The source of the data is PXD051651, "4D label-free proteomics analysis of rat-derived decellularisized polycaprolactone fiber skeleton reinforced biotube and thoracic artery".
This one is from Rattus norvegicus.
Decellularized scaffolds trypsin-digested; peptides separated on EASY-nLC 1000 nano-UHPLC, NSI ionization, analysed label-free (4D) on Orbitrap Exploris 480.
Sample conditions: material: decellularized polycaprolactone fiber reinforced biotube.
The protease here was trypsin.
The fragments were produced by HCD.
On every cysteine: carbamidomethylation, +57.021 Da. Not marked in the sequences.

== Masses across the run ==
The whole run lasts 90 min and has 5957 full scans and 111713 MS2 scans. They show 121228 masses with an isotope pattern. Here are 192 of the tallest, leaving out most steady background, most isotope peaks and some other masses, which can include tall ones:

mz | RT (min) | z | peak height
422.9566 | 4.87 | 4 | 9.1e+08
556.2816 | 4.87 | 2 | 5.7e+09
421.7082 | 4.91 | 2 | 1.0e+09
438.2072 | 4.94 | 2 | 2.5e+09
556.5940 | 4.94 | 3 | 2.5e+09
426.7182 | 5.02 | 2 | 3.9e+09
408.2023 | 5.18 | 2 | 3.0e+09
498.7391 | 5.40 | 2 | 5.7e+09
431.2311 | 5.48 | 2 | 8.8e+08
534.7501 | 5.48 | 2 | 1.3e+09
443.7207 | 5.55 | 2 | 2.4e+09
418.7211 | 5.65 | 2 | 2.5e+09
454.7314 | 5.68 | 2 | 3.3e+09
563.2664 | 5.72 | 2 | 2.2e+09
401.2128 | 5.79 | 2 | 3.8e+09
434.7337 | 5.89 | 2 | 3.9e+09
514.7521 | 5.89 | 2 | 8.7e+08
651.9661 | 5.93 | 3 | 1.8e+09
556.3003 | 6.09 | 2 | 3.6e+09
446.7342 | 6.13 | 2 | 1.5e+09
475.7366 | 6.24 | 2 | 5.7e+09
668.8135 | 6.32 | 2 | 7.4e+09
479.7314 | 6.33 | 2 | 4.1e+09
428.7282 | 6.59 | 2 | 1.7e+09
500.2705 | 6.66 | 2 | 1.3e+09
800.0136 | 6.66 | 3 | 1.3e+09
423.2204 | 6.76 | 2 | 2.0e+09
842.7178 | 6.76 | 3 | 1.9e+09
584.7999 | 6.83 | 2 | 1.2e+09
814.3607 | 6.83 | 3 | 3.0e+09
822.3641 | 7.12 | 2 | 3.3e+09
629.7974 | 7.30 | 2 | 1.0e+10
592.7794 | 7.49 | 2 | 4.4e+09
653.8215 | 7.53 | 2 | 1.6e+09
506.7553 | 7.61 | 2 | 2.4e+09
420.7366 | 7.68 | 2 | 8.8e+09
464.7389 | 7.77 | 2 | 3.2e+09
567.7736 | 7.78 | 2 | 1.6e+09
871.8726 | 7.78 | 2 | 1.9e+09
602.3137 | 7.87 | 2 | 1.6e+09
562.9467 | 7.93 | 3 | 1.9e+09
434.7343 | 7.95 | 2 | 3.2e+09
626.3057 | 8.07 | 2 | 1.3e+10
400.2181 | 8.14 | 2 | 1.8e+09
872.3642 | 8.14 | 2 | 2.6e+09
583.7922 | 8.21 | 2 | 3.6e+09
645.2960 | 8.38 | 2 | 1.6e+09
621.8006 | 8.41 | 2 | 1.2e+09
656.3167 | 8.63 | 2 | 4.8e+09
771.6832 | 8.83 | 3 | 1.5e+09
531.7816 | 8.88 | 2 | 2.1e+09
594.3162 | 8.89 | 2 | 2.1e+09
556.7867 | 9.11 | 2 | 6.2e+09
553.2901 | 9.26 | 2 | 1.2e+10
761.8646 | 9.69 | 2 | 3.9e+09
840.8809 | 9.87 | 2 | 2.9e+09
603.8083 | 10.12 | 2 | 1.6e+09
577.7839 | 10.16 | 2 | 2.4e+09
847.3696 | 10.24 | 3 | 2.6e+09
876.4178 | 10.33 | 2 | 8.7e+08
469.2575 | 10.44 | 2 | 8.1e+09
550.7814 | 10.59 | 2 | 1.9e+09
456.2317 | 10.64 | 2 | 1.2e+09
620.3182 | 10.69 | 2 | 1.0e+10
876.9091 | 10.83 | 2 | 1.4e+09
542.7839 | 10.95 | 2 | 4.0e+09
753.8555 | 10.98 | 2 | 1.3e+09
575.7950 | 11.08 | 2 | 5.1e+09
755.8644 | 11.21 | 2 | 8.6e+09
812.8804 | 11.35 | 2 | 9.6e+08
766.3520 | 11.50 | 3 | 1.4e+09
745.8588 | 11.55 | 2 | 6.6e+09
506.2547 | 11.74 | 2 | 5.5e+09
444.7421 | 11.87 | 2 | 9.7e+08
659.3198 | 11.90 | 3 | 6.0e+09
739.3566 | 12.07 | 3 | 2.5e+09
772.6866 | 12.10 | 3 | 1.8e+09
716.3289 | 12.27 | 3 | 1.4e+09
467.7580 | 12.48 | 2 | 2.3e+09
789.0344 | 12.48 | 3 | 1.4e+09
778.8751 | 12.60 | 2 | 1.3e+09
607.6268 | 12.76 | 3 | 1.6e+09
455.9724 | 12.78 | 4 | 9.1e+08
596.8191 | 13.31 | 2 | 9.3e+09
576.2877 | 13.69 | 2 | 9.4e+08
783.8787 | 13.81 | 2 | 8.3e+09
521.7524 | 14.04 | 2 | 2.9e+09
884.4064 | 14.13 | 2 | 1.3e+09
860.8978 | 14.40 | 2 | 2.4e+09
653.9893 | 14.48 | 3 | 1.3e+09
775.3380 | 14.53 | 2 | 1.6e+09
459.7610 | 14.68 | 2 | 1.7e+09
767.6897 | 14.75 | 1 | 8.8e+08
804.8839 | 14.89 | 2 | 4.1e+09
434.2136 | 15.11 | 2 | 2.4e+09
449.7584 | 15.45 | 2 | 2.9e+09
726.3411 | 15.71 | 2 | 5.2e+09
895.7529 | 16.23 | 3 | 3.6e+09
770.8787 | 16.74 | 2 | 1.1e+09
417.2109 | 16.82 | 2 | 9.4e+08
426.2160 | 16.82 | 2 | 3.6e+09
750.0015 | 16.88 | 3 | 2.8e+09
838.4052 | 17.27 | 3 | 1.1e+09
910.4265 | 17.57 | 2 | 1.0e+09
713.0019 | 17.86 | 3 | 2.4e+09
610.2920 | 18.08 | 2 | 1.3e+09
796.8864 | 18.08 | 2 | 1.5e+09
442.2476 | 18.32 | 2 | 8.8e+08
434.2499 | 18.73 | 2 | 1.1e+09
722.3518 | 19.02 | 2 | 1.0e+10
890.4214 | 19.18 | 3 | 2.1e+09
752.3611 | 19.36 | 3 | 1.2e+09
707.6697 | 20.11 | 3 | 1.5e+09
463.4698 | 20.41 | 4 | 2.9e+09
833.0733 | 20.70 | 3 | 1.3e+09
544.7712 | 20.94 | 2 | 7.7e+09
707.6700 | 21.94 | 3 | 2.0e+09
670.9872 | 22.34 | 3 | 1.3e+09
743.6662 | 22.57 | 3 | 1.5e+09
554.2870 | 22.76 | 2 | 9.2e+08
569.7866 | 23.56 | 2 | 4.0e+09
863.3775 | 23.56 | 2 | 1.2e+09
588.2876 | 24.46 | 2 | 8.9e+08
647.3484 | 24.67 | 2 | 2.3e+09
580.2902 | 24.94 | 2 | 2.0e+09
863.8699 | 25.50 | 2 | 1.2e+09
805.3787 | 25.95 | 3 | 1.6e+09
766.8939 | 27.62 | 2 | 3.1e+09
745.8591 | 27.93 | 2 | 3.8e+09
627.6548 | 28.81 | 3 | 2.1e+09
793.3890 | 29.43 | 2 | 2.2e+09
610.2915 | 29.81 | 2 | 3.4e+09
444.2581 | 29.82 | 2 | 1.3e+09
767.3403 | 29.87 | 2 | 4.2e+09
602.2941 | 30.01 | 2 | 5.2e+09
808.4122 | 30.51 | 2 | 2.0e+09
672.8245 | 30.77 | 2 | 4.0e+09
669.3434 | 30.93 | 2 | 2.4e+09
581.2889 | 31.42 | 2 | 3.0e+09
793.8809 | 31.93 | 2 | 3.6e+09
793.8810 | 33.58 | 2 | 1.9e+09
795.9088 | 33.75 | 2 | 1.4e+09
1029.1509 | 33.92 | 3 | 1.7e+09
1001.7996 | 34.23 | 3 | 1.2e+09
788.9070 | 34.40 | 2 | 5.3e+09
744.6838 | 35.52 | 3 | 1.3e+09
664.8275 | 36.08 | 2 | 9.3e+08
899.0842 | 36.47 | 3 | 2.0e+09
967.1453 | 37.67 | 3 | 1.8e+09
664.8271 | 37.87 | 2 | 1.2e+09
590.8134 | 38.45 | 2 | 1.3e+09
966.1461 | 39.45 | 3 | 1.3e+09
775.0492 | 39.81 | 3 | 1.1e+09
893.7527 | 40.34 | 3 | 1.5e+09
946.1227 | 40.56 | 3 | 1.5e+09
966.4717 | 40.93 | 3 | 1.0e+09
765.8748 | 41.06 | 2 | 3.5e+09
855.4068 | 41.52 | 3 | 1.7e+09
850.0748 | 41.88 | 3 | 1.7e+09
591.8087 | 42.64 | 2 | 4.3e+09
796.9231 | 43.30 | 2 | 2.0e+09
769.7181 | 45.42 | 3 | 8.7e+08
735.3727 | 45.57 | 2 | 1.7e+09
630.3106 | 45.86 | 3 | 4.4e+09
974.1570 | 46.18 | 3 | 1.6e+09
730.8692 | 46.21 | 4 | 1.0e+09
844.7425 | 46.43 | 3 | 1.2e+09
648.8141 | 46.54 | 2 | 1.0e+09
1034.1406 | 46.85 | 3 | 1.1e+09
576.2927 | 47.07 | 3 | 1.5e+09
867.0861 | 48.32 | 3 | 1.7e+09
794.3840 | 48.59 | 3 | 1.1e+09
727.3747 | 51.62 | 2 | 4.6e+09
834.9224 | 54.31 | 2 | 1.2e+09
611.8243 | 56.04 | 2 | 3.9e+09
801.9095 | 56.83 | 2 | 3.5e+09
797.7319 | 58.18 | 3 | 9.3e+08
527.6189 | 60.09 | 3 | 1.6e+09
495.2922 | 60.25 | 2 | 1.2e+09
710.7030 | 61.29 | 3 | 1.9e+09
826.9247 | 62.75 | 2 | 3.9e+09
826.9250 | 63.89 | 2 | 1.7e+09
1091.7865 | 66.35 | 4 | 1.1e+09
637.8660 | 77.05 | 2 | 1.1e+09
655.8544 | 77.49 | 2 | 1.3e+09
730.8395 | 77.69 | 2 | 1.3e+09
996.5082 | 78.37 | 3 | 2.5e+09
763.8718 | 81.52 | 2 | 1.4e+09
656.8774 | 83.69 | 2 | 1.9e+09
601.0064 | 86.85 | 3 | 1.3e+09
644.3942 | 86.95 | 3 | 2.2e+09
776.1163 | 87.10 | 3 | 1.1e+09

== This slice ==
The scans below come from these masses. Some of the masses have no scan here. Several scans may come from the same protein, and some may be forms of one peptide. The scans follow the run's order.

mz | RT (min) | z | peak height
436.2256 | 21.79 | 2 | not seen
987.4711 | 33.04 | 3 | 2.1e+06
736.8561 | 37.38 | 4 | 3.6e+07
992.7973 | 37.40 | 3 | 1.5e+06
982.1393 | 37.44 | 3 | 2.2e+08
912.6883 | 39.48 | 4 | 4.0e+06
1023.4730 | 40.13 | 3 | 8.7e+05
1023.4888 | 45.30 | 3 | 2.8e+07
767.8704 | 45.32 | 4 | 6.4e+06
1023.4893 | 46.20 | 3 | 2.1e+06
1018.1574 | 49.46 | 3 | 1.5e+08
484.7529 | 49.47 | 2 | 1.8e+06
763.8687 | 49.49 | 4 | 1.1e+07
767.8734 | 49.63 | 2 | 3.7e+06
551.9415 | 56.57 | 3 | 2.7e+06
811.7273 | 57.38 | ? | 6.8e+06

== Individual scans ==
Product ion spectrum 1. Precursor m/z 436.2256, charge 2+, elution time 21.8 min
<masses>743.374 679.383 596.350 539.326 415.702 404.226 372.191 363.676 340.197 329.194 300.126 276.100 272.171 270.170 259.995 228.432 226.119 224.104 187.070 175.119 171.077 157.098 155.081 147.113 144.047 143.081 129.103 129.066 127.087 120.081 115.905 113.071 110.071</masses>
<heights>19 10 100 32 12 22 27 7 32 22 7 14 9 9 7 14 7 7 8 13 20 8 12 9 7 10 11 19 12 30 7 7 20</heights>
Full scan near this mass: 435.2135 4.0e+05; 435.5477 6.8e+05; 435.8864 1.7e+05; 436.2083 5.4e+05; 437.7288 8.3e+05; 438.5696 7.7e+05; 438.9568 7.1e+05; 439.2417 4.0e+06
Fragment matches: 175.119 y1 +R; 272.171 y2 +P; 329.194 y3 +G; 539.326 y5 +PL; 270.170 y5 2+; 596.350 y6 +G; 743.374 y7 +M(ox); 372.191 y7 2+; 129.066 b2 +GA; 276.100 b3 +M(ox); 679.383 y7-CH4SO; 340.197 y7-CH4SO 2+; 404.226 p-CH4SO 2+; 127.087 GP-CO internal; 155.081 GP internal
Proposed sequence: GAM(ox)GPLGPR
Probability correct: 0.99

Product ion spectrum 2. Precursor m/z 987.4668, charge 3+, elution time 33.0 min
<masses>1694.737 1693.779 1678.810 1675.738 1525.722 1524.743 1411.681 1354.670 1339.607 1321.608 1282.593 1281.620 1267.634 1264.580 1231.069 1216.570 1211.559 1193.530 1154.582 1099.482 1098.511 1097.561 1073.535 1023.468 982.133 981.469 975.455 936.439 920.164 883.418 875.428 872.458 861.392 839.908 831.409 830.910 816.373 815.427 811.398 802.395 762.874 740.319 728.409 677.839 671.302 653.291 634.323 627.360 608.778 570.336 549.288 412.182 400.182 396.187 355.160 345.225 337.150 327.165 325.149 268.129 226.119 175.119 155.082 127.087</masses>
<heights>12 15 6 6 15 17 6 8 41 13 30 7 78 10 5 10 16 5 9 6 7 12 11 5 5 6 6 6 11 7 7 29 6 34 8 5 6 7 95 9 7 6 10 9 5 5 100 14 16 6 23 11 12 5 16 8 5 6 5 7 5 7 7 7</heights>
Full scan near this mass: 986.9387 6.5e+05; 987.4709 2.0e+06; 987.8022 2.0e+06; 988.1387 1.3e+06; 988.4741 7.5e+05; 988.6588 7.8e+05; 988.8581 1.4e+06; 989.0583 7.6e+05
Fragment matches: 175.119 y1 +R; 345.225 y3 +GI; 570.336 y5 +PQ; 627.360 y6 +G; 728.409 y7 +T; 815.427 y8 +S; 872.458 y9 +G; 1097.561 y11 +PQ; 549.288 y11 2+; 1154.582 y12 +G; 1267.634 y13 +P(ox); 634.323 y13 2+; 1354.670 y14 +S; 677.839 y14 2+; 1411.681 y15 +G; 1524.743 y16 +P(ox); 762.874 y16 2+; 811.398 y17 2+ +P; 1678.810 y18 +G; 839.908 y18 2+; 875.428 y19 2+ +A; 1073.535 y23 2+; 155.082 b2 +GP; 400.182 b5 +TGS; 671.302 b8 +P(ox)GT; 1211.559 b14; 1282.593 b15 +A; 1339.607 b16 +G; 1693.779 b20; 802.395 y17-H2O 2+; 830.910 y18-H2O 2+; 831.409 y18-NH3 2+; 653.291 b8-H2O; 740.319 b9-H2O; 1193.530 b14-H2O; 1264.580 b15-H2O; 1321.608 b16-H2O; 1675.738 b20-H2O; 127.087 a2; 981.469 p-H2O 3+; 226.119 PQ internal; 268.129 GPP(ox) internal; 325.149 GPP(ox)G internal; 355.160 PP(ox)GS internal; 396.187 P(ox)GPQ internal
Proposed sequence: GPTGSP(ox)GTSGP(ox)P(ox)GLAGPP(ox)GSP(ox)GPQGSTGPQGIR
Probability correct: 0.70

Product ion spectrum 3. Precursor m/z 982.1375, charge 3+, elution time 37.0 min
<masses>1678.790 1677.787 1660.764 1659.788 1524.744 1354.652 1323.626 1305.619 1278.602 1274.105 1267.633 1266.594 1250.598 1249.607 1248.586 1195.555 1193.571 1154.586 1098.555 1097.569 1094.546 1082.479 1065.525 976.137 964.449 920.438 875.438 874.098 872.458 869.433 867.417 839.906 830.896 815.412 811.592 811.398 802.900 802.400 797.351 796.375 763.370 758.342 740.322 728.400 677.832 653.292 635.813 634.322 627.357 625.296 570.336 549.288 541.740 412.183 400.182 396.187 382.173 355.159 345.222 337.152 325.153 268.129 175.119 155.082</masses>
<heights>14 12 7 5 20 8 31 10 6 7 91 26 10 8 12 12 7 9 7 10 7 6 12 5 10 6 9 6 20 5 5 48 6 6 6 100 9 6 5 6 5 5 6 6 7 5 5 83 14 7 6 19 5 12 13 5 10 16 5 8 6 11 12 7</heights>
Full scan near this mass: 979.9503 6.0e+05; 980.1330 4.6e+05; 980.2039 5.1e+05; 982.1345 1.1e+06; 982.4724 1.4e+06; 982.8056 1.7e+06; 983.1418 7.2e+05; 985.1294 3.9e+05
Fragment matches: 175.119 y1 +R; 345.222 y3 +GI; 570.336 y5 +PQ; 627.357 y6 +G; 728.400 y7 +T; 872.458 y9 +GS; 1097.569 y11 +PQ; 549.288 y11 2+; 1154.586 y12 +G; 1267.633 y13 +P(ox); 634.322 y13 2+; 1354.652 y14 +S; 677.832 y14 2+; 1524.744 y16 +P(ox)G; 811.398 y17 2+ +P; 1678.790 y18 +G; 839.906 y18 2+; 875.438 y19 2+ +A; 1065.525 y23 2+; 155.082 b2 +GP; 400.182 b5 +TGS; 758.342 b9; 1082.479 b13; 1195.555 b14 +L; 1266.594 b15 +A; 1323.626 b16 +G; 1677.787 b20; 1249.607 y13-H2O; 1250.598 y13-NH3; 802.400 y17-H2O 2+; 802.900 y17-NH3 2+; 830.896 y18-H2O 2+; 382.173 b5-H2O; 653.292 b8-H2O; 740.322 b9-H2O; 797.351 b10-H2O; 1248.586 b15-H2O; 1305.619 b16-H2O; 1659.788 b20-H2O; 976.137 p-H2O 3+; 268.129 GPP(ox) internal; 325.153 GPP(ox)G internal; 355.159 SGPP(ox) internal; 396.187 P(ox)GPQ internal
Proposed sequence: GPTGSP(ox)GTSGPP(ox)GLAGPP(ox)GSP(ox)GPQGSTGPQGIR
Probability correct: 0.70

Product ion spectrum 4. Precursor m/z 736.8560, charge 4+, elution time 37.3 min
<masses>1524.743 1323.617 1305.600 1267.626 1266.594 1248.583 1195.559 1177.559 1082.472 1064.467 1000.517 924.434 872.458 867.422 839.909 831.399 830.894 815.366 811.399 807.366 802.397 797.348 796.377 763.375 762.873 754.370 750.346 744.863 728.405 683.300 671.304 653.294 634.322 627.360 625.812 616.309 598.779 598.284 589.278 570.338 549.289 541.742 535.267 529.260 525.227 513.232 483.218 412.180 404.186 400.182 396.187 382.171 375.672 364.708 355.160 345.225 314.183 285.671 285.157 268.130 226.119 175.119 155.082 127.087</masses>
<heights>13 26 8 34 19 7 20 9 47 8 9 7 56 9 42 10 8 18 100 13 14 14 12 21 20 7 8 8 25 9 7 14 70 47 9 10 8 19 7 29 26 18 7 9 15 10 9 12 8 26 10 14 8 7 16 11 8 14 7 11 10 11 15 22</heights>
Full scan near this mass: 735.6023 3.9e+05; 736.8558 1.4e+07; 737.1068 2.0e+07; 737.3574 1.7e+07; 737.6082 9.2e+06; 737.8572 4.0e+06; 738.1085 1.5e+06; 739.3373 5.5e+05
Fragment matches: 175.119 y1 +R; 345.225 y3 +GI; 570.338 y5 +PQ; 285.671 y5 2+; 627.360 y6 +G; 314.183 y6 2+; 728.405 y7 +T; 364.708 y7 2+; 872.458 y9 +GS; 1000.517 y10 +Q; 549.289 y11 2+ +P; 1267.626 y13 +P(ox)G; 634.322 y13 2+; 1524.743 y16 +P(ox)GS; 762.873 y16 2+; 811.399 y17 2+ +P; 839.909 y18 2+ +G; 155.082 b2 +GP; 400.182 b5 +TGS; 513.232 b6 +P(ox); 671.304 b8 +GT; 1082.472 b13; 1195.559 b14 +L; 1266.594 b15 +A; 1323.617 b16 +G; 625.812 y13-NH3 2+; 802.397 y17-H2O 2+; 831.399 y18-NH3 2+; 382.171 b5-H2O; 653.294 b8-H2O; 797.348 b10-H2O; 1064.467 b13-H2O; 1177.559 b14-H2O; 1248.583 b15-H2O; 1305.600 b16-H2O; 127.087 a2; 226.119 PQ internal; 268.130 GPP(ox) internal; 355.160 SGPP(ox) internal; 396.187 P(ox)GPQ internal; 525.227 PP(ox)GSP(ox)G internal; 763.375 y16 2+ 13C
Proposed sequence: GPTGSP(ox)GTSGPP(ox)GLAGPP(ox)GSP(ox)GPQGSTGPQGIR
Probability correct: 0.65

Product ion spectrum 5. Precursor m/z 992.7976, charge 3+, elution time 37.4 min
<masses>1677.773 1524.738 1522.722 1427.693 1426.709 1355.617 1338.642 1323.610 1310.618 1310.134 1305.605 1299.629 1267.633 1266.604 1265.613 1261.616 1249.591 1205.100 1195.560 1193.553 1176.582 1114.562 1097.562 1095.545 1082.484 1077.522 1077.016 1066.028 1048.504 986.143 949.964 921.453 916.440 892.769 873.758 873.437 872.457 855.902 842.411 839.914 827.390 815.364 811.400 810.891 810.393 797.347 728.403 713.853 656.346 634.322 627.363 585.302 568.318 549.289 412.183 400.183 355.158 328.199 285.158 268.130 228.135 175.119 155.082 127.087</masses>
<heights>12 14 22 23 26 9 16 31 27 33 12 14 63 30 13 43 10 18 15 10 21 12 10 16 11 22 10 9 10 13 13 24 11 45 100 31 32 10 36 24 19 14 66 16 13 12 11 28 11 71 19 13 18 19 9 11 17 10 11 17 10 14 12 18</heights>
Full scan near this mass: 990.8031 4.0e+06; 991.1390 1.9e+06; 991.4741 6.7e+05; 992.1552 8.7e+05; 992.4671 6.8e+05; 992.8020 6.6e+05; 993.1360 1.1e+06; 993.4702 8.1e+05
Fragment matches: none
Proposed sequence: not identified

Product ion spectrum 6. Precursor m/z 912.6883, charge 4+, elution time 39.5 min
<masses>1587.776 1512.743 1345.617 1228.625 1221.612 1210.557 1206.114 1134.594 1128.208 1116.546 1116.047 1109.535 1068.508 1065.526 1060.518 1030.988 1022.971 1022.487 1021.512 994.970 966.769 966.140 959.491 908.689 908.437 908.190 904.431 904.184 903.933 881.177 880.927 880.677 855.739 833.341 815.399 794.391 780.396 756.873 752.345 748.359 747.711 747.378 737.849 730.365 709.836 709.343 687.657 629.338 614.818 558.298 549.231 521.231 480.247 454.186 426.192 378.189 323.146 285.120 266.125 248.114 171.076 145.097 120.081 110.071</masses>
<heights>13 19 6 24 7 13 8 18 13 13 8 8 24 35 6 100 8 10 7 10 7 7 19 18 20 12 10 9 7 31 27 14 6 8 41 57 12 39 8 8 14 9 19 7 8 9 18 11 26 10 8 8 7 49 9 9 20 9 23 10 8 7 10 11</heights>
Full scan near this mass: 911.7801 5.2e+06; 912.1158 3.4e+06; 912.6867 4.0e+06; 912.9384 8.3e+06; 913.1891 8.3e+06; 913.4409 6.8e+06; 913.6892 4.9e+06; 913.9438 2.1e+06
Fragment matches: none
Proposed sequence: unknown

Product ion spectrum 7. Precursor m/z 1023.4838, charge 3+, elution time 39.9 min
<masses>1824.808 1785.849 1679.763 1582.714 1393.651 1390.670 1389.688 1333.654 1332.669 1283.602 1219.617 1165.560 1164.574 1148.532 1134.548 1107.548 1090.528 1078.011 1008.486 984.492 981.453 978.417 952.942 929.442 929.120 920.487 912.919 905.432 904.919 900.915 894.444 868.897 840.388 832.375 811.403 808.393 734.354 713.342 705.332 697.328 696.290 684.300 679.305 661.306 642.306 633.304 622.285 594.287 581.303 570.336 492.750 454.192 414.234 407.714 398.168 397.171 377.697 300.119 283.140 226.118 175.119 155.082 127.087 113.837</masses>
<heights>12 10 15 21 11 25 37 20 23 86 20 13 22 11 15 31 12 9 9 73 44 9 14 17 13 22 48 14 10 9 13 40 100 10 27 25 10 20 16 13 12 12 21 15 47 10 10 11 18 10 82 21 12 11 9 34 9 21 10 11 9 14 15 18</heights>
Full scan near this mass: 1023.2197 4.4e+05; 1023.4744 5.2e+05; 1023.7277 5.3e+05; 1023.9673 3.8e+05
Fragment matches: 175.119 y1 +R; 570.336 y6; 407.714 y8 2+ +PM(ox); 984.492 y10 +P(ox)G; 492.750 y10 2+; 1283.602 y13 +P(ox)GE; 642.306 y13 2+; 1582.714 y16 +P(ox)GE; 1679.763 y17 +P; 840.388 y17 2+; 868.897 y18 2+ +G; 952.942 y20 2+ +PA; 981.453 y21 2+ +G; 1393.651 y30 2+; 929.442 y30 3+; 155.082 b2 +GP; 283.140 b3 +Q; 581.303 b6 +GLQ; 894.444 b9 +GQQ; 1008.486 b11 +GG; 1107.548 b12 +V; 1164.574 b13 +G; 1332.669 b15 +PA; 1389.688 b16 +G; 1785.849 b20; 633.304 y13-H2O 2+; 808.393 y17-CH4SO 2+; 1090.528 b12-NH3; 127.087 a2; 226.118 PQ internal; 300.119 P(ox)GE internal; 397.171 PP(ox)GE internal
Proposed sequence: GPQGLQGQQGGVGPAGPP(ox)GEP(ox)GEP(ox)GPM(ox)GPIGAR
Probability correct: 0.30
Runners-up: GPQGLQGQQGGVGPAGPP(ox)GEP(ox)GEP(ox)GP(ox)MGPIGAR (0.10)

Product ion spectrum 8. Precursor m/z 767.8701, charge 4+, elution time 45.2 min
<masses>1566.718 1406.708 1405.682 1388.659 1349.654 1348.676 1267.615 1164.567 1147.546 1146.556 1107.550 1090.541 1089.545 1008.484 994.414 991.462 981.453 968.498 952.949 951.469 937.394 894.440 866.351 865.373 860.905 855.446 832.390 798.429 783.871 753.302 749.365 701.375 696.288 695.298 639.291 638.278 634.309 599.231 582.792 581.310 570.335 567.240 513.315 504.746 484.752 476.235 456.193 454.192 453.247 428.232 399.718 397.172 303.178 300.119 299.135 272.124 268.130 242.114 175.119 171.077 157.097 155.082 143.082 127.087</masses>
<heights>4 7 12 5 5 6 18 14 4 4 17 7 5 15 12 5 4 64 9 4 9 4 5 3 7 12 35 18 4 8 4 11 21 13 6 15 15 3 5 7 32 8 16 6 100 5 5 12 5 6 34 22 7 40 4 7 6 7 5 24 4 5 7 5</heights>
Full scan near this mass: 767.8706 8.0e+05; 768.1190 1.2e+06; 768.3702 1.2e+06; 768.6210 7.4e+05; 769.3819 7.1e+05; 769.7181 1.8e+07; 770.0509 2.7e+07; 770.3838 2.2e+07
Fragment matches: 175.119 y1 +R; 303.178 y3 +GA; 513.315 y5 +PI; 570.335 y6 +G; 701.375 y7 +M; 798.429 y8 +P; 399.718 y8 2+; 855.446 y9 +G; 428.232 y9 2+; 968.498 y10 +P(ox); 484.752 y10 2+; 1267.615 y13 +P(ox)GE; 634.309 y13 2+; 1566.718 y16 +P(ox)GE; 783.871 y16 2+; 832.390 y17 2+ +P; 860.905 y18 2+ +G; 952.949 y20 2+ +P(ox)A; 981.453 y21 2+ +G; 155.082 b2 +GP; 453.247 b5 +QGL; 581.310 b6 +Q; 894.440 b9 +GQQ; 951.469 b10 +G; 1008.484 b11 +G; 1107.550 b12 +V; 1164.567 b13 +G; 1348.676 b15 +P(ox)A; 1405.682 b16 +G; 476.235 y10-NH3 2+; 749.365 b8-NH3; 991.462 b11-NH3; 1089.545 b12-H2O; 1090.541 b12-NH3; 1146.556 b13-H2O; 1147.546 b13-NH3; 1388.659 b16-NH3; 127.087 a2; 143.082 GP(ox)-CO internal; 157.097 GV internal; 171.077 GP(ox) internal; 242.114 GP(ox)A internal; 268.130 GPP(ox) internal; 299.135 GP(ox)AG internal; 300.119 P(ox)GE internal; 397.172 PP(ox)GE internal; 456.193 P(ox)GPMG internal; 567.240 PP(ox)GEP(ox)G internal; 599.231 P(ox)GEP(ox)GE internal
Proposed sequence: GPQGLQGQQGGVGP(ox)AGPP(ox)GEP(ox)GEP(ox)GPMGPIGAR
Probability correct: 0.70

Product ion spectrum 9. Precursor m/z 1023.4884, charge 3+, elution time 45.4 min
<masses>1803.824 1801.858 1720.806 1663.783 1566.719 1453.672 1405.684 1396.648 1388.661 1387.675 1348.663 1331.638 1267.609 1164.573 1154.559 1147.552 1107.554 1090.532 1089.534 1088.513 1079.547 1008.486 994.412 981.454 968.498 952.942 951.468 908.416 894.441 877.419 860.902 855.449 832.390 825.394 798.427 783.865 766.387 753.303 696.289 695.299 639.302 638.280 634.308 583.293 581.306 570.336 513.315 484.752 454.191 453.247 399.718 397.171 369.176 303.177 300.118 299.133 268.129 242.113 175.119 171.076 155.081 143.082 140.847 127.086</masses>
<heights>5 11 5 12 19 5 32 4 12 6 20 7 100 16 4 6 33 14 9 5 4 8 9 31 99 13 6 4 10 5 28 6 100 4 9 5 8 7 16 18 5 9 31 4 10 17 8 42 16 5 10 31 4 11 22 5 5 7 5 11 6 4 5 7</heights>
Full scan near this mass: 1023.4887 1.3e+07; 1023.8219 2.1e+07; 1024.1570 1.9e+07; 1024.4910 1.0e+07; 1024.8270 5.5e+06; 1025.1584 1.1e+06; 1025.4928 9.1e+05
Fragment matches: 175.119 y1 +R; 303.177 y3 +GA; 513.315 y5 +PI; 570.336 y6 +G; 798.427 y8 +PM; 399.718 y8 2+; 855.449 y9 +G; 968.498 y10 +P(ox); 484.752 y10 2+; 1154.559 y12 +GE; 1267.609 y13 +P(ox); 634.308 y13 2+; 1396.648 y14 +E; 1453.672 y15 +G; 1566.719 y16 +P(ox); 783.865 y16 2+; 1663.783 y17 +P; 832.390 y17 2+; 1720.806 y18 +G; 860.902 y18 2+; 952.942 y20 2+ +P(ox)A; 981.454 y21 2+ +G; 155.081 b2 +GP; 453.247 b5 +QGL; 581.306 b6 +Q; 766.387 b8 +GQ; 894.441 b9 +Q; 951.468 b10 +G; 1008.486 b11 +G; 1107.554 b12 +V; 1164.573 b13 +G; 1348.663 b15 +P(ox)A; 1405.684 b16 +G; 1801.858 b20; 877.419 b9-NH3; 1089.534 b12-H2O; 1090.532 b12-NH3; 1147.552 b13-NH3; 1331.638 b15-NH3; 1387.675 b16-H2O; 1388.661 b16-NH3; 127.086 a2; 143.082 GP(ox)-CO internal; 171.076 GP(ox) internal; 242.113 GP(ox)A internal; 268.129 GPP(ox) internal; 299.133 GP(ox)AG internal; 300.118 P(ox)GE internal; 397.171 PP(ox)GE internal
Proposed sequence: GPQGLQGQQGGVGP(ox)AGPP(ox)GEP(ox)GEP(ox)GPMGPIGAR
Probability correct: 0.75

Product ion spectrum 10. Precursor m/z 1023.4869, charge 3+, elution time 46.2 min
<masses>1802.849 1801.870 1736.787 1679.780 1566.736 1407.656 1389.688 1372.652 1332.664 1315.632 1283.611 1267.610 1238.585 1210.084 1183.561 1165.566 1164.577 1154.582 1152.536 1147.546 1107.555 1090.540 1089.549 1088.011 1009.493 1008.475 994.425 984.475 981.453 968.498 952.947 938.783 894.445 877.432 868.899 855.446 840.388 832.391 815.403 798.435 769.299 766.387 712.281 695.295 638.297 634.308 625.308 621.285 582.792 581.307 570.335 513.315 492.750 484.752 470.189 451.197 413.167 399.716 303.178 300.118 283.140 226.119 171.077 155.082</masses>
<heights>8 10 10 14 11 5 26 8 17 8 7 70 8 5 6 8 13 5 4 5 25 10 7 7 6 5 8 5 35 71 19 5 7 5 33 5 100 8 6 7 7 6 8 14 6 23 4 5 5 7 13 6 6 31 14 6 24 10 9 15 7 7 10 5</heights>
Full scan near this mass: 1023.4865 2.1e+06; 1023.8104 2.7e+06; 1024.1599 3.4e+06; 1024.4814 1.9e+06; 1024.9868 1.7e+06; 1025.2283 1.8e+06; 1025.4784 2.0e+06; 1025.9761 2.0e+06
Fragment matches: 303.178 y3 +GAR; 513.315 y5 +PI; 570.335 y6 +G; 798.435 y8 +PM; 399.716 y8 2+; 855.446 y9 +G; 968.498 y10 +P(ox); 484.752 y10 2+; 1267.610 y13 +P(ox)GE; 634.308 y13 2+; 1566.736 y16 +P(ox)GE; 1679.780 y17 +P(ox); 840.388 y17 2+; 1736.787 y18 +G; 868.899 y18 2+; 952.947 y20 2+ +PA; 981.453 y21 2+ +G; 1088.011 y24 2+ +GGV; 155.082 b2 +GP; 283.140 b3 +Q; 581.307 b6 +GLQ; 766.387 b8 +GQ; 894.445 b9 +Q; 1008.475 b11 +GG; 1107.555 b12 +V; 1164.577 b13 +G; 1332.664 b15 +PA; 1389.688 b16 +G; 625.308 y13-H2O 2+; 1089.549 b12-H2O; 1090.540 b12-NH3; 1147.546 b13-NH3; 1315.632 b15-NH3; 1372.652 b16-NH3; 171.077 GP(ox) internal; 226.119 PQ internal; 300.118 P(ox)GE internal; 413.167 P(ox)P(ox)GE internal; 470.189 P(ox)GEP(ox)G internal
Proposed sequence: GPQGLQGQQGGVGPAGP(ox)P(ox)GEP(ox)GEP(ox)GPMGPIGAR
Probability correct: 0.75

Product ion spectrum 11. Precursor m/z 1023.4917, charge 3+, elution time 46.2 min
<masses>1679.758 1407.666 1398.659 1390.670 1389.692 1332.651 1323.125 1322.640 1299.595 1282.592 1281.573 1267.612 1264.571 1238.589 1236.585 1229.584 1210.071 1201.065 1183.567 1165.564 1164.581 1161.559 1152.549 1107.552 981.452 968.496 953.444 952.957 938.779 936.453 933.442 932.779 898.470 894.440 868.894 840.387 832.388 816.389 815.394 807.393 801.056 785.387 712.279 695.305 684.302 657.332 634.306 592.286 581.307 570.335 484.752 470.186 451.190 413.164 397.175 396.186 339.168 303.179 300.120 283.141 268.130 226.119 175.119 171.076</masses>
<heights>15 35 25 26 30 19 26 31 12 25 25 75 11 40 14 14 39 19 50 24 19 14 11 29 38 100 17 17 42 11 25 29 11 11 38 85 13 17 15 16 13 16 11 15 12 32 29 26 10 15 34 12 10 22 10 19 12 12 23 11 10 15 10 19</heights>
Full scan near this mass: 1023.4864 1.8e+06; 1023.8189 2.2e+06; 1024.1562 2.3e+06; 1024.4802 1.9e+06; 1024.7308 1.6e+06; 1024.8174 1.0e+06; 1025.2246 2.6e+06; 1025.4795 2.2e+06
Fragment matches: 175.119 y1 +R; 303.179 y3 +GA; 570.335 y6 +GPI; 968.496 y10; 484.752 y10 2+; 1267.612 y13 +P(ox)GE; 634.306 y13 2+; 1679.758 y17; 840.387 y17 2+; 868.894 y18 2+ +G; 952.957 y20 2+ +PA; 981.452 y21 2+ +G; 283.141 b3 +GPQ; 581.307 b6 +GLQ; 894.440 b9 +GQQ; 1107.552 b12 +GGV; 1164.581 b13 +G; 1332.651 b15 +PA; 1389.692 b16 +G; 1299.595 y28-H2O 2+; 933.442 b10-H2O; 171.076 GP(ox) internal; 226.119 PQ internal; 268.130 P(ox)GP internal; 300.120 P(ox)GE internal; 339.168 PAGP(ox) internal; 413.164 P(ox)P(ox)GE internal; 470.186 P(ox)GEP(ox)G internal
Proposed sequence: GPQGLQGQQGGVGPAGP(ox)P(ox)GEP(ox)GEP(ox)GPMGPIGAR
Probability correct: 0.30

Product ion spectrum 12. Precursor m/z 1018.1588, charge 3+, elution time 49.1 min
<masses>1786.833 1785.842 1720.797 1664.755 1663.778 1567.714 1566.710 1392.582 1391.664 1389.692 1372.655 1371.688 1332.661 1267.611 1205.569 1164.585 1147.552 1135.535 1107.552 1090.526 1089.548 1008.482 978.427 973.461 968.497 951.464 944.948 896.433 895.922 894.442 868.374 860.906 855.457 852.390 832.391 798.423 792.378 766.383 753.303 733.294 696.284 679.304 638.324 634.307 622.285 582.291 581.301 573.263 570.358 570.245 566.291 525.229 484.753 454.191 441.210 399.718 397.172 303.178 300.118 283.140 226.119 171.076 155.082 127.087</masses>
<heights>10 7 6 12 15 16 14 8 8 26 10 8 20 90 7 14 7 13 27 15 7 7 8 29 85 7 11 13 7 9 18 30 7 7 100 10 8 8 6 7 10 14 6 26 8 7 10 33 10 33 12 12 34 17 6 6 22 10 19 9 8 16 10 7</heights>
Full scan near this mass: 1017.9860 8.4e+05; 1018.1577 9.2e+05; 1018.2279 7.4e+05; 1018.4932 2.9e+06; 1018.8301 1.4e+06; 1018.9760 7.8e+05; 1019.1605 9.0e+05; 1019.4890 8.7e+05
Fragment matches: 303.178 y3 +GAR; 798.423 y8; 399.718 y8 2+; 855.457 y9 +G; 968.497 y10 +P(ox); 484.753 y10 2+; 1267.611 y13 +P(ox)GE; 634.307 y13 2+; 1566.710 y16 +P(ox)GE; 1663.778 y17 +P; 832.391 y17 2+; 1720.797 y18 +G; 860.906 y18 2+; 944.948 y20 2+ +PA; 973.461 y21 2+ +G; 155.082 b2 +GP; 283.140 b3 +Q; 581.301 b6 +GLQ; 638.324 b7 +G; 766.383 b8 +Q; 894.442 b9 +Q; 951.464 b10 +G; 1008.482 b11 +G; 1107.552 b12 +V; 1164.585 b13 +G; 1332.661 b15 +PA; 1389.692 b16 +G; 1785.842 b20; 852.390 y18-NH3 2+; 1135.535 y25-NH3 2+; 1089.548 b12-H2O; 1090.526 b12-NH3; 1147.552 b13-NH3; 1371.688 b16-H2O; 1372.655 b16-NH3; 127.087 a2; 171.076 P(ox)G internal; 226.119 PQ internal; 300.118 P(ox)GE internal; 397.172 PP(ox)GE internal; 1567.714 y16 13C; 1786.833 b20 13C
Proposed sequence: GPQGLQGQQGGVGPAGPP(ox)GEP(ox)GEP(ox)GPMGPIGAR
Probability correct: 0.70

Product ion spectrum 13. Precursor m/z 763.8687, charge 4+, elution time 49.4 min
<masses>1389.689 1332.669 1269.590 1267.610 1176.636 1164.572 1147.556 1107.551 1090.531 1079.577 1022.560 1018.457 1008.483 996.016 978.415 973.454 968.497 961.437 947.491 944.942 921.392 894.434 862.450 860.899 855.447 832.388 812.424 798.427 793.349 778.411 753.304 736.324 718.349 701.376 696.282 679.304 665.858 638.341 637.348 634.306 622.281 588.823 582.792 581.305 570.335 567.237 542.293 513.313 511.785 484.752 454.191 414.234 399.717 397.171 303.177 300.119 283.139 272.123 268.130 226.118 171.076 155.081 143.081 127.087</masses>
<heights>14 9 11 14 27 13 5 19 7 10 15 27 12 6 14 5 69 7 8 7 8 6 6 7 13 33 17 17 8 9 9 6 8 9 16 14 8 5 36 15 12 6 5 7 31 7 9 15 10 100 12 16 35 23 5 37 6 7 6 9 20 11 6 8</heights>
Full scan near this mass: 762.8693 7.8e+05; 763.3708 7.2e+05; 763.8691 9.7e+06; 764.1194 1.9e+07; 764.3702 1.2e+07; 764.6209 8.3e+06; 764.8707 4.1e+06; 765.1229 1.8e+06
Fragment matches: 303.177 y3 +GAR; 513.313 y5 +PI; 570.335 y6 +G; 701.376 y7 +M; 798.427 y8 +P; 399.717 y8 2+; 855.447 y9 +G; 968.497 y10 +P(ox); 484.752 y10 2+; 1267.610 y13 +P(ox)GE; 634.306 y13 2+; 832.388 y17 2+; 860.899 y18 2+ +G; 944.942 y20 2+ +PA; 973.454 y21 2+ +G; 155.081 b2 +GP; 283.139 b3 +Q; 581.305 b6 +GLQ; 894.434 b9 +GQQ; 1008.483 b11 +GG; 1107.551 b12 +V; 1164.572 b13 +G; 1332.669 b15 +PA; 1389.689 b16 +G; 1090.531 b12-NH3; 1147.556 b13-NH3; 127.087 a2; 143.081 P(ox)G-CO internal; 171.076 P(ox)G internal; 226.118 PQ internal; 268.130 GPP(ox) internal; 300.119 P(ox)GE internal; 397.171 PP(ox)GE internal; 567.237 PP(ox)GEP(ox)G internal
Proposed sequence: GPQGLQGQQGGVGPAGPP(ox)GEP(ox)GEP(ox)GPMGPIGAR
Probability correct: 0.65

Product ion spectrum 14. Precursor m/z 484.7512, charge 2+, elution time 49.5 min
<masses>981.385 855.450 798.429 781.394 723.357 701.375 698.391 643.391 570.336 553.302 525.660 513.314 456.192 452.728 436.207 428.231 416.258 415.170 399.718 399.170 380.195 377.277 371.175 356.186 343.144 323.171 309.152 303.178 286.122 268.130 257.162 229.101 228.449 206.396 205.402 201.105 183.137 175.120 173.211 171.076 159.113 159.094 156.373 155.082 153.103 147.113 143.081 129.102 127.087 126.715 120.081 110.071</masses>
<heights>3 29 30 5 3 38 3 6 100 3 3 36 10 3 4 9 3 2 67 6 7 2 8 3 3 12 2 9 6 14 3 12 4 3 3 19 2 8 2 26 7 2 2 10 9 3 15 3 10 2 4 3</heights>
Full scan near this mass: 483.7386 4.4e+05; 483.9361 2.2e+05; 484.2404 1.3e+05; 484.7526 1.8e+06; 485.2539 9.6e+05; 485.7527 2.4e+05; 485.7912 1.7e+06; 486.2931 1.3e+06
Fragment matches: 175.120 y1 +R; 303.178 y3 +GA; 416.258 y4 +I; 513.314 y5 +P; 257.162 y5 2+; 570.336 y6 +G; 701.375 y7 +M; 798.429 y8 +P; 399.718 y8 2+; 855.450 y9 +G; 428.231 y9 2+; 171.076 b2 +P(ox)G; 268.130 b3 +P; 399.170 b4 +M; 456.192 b5 +G; 143.081 a2; 371.175 a4; 127.087 GP-CO internal; 155.082 GP internal; 201.105 PM-CO internal; 229.101 PM internal; 286.122 GPM internal; 343.144 GPMG internal
Proposed sequence: P(ox)GPMGPIGAR
Probability correct: 0.99

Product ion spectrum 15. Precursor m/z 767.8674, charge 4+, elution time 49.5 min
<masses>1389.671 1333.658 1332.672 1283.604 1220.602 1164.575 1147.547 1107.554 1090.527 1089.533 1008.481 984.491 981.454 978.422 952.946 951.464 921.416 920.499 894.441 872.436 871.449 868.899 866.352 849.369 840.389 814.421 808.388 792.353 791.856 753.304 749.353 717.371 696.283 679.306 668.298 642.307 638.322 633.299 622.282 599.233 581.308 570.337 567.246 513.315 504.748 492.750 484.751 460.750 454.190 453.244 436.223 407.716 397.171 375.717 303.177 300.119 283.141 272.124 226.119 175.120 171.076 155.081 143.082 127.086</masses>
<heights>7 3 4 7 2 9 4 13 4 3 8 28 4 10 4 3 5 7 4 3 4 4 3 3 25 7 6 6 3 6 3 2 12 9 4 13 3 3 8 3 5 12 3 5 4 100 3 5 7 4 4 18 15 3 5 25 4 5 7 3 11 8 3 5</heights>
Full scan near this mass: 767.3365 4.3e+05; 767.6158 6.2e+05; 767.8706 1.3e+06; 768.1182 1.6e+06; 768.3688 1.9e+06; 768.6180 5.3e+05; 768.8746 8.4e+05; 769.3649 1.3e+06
Compared with scan 14, this peptide measures about 2099.95 Da heavier. Recurring here: that scan's y1, y3, y5 and y6.
Fragment matches: 175.120 y1 +R; 303.177 y3 +GA; 513.315 y5 +PI; 570.337 y6 +G; 717.371 y7 +M(ox); 814.421 y8 +P; 407.716 y8 2+; 871.449 y9 +G; 436.223 y9 2+; 984.491 y10 +P(ox); 492.750 y10 2+; 1283.604 y13 +P(ox)GE; 642.307 y13 2+; 791.856 y16 2+ +P(ox)GE; 840.389 y17 2+ +P; 868.899 y18 2+ +G; 952.946 y20 2+ +PA; 981.454 y21 2+ +G; 155.081 b2 +GP; 283.141 b3 +Q; 453.244 b5 +GL; 581.308 b6 +Q; 638.322 b7 +G; 894.441 b9 +QQ; 951.464 b10 +G; 1008.481 b11 +G; 1107.554 b12 +V; 1164.575 b13 +G; 1332.672 b15 +PA; 1389.671 b16 +G; 375.717 y8-CH4SO 2+; 920.499 y10-CH4SO; 460.750 y10-CH4SO 2+; 633.299 y13-H2O 2+; 808.388 y17-CH4SO 2+; 749.353 b8-NH3; 1089.533 b12-H2O; 1090.527 b12-NH3; 1147.547 b13-NH3; 127.086 a2; 143.082 P(ox)G-CO internal; 171.076 P(ox)G internal; 226.119 PQ internal; 300.119 P(ox)GE internal; 397.171 PP(ox)GE internal; 599.233 P(ox)GEP(ox)GE internal
Proposed sequence: GPQGLQGQQGGVGPAGPP(ox)GEP(ox)GEP(ox)GPM(ox)GPIGAR
Probability correct: 0.70

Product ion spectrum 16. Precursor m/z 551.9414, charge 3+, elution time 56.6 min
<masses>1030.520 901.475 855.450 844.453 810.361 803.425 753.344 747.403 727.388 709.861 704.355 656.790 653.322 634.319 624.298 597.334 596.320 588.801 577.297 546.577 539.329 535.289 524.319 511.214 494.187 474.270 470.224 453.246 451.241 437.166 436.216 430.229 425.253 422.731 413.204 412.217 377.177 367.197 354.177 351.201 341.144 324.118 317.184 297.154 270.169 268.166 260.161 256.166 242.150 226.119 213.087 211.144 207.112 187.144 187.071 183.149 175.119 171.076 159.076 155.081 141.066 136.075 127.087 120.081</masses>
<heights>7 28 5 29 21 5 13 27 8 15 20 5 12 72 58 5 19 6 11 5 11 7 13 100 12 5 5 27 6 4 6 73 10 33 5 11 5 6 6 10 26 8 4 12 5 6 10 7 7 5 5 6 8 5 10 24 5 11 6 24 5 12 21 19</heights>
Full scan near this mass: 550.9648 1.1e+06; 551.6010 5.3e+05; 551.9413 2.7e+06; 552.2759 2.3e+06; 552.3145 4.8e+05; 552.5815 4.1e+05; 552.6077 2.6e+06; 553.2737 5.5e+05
Fragment matches: 175.119 y1 +R; 539.329 y5; 270.169 y5 2+; 727.388 y7 +MG; 855.450 y9 +GA; 187.071 b2 +GE; 425.253 y4-NH3; 159.076 a2
Proposed sequence: GEAGPTGPMGAMGPLGPR selected as M+1
Probability correct: 0.50

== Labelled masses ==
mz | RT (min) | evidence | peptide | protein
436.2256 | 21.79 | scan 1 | GAM(ox)GPLGPR | Col5a2
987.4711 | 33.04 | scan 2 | GPTGSP(ox)GTSGP(ox)P(ox)GLAGPP(ox)GSP(ox)GPQGSTGPQGIR (uncertain) | Col5a2, if the peptide is right
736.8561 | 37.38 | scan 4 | GPTGSP(ox)GTSGPP(ox)GLAGPP(ox)GSP(ox)GPQGSTGPQGIR (uncertain) | Col5a2, if the peptide is right
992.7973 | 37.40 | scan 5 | unassigned | -
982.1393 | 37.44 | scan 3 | GPTGSP(ox)GTSGPP(ox)GLAGPP(ox)GSP(ox)GPQGSTGPQGIR (uncertain) | Col5a2, if the peptide is right
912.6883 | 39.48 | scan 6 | unassigned | -
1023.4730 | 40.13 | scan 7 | GPQGLQGQQGGVGPAGPP(ox)GEP(ox)GEP(ox)GPM(ox)GPIGAR (only a guess) | Col5a2, if the peptide is right
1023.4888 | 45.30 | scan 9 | GPQGLQGQQGGVGP(ox)AGPP(ox)GEP(ox)GEP(ox)GPMGPIGAR (uncertain) | Col5a2, if the peptide is right
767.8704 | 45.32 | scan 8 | GPQGLQGQQGGVGP(ox)AGPP(ox)GEP(ox)GEP(ox)GPMGPIGAR (uncertain) | Col5a2, if the peptide is right
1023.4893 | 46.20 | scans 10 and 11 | GPQGLQGQQGGVGPAGP(ox)P(ox)GEP(ox)GEP(ox)GPMGPIGAR (uncertain) | Col5a2, if the peptide is right
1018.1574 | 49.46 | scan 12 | GPQGLQGQQGGVGPAGPP(ox)GEP(ox)GEP(ox)GPMGPIGAR (uncertain) | Col5a2, if the peptide is right
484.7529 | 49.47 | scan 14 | P(ox)GPMGPIGAR | Col5a2
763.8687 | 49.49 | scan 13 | GPQGLQGQQGGVGPAGPP(ox)GEP(ox)GEP(ox)GPMGPIGAR (uncertain) | Col5a2, if the peptide is right
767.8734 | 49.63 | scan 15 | GPQGLQGQQGGVGPAGPP(ox)GEP(ox)GEP(ox)GPM(ox)GPIGAR (uncertain) | Col5a2, if the peptide is right
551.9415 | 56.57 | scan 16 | GEAGPTGPMGAMGPLGPR selected as M+1 (only a guess) | Col5a2, if the peptide is right
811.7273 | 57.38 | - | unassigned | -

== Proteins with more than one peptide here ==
- Scans 1 and 14: 2 peptides of Collagen type V alpha 2 chain (Col5a2, A0A8I6GEX8). These scans cover residues 244-253 and 329-337 of its 1498 residues. Scans 2, 3, 4, 7, 8, 9, 10, 11, 12, 13, 15 and 16 may belong here too.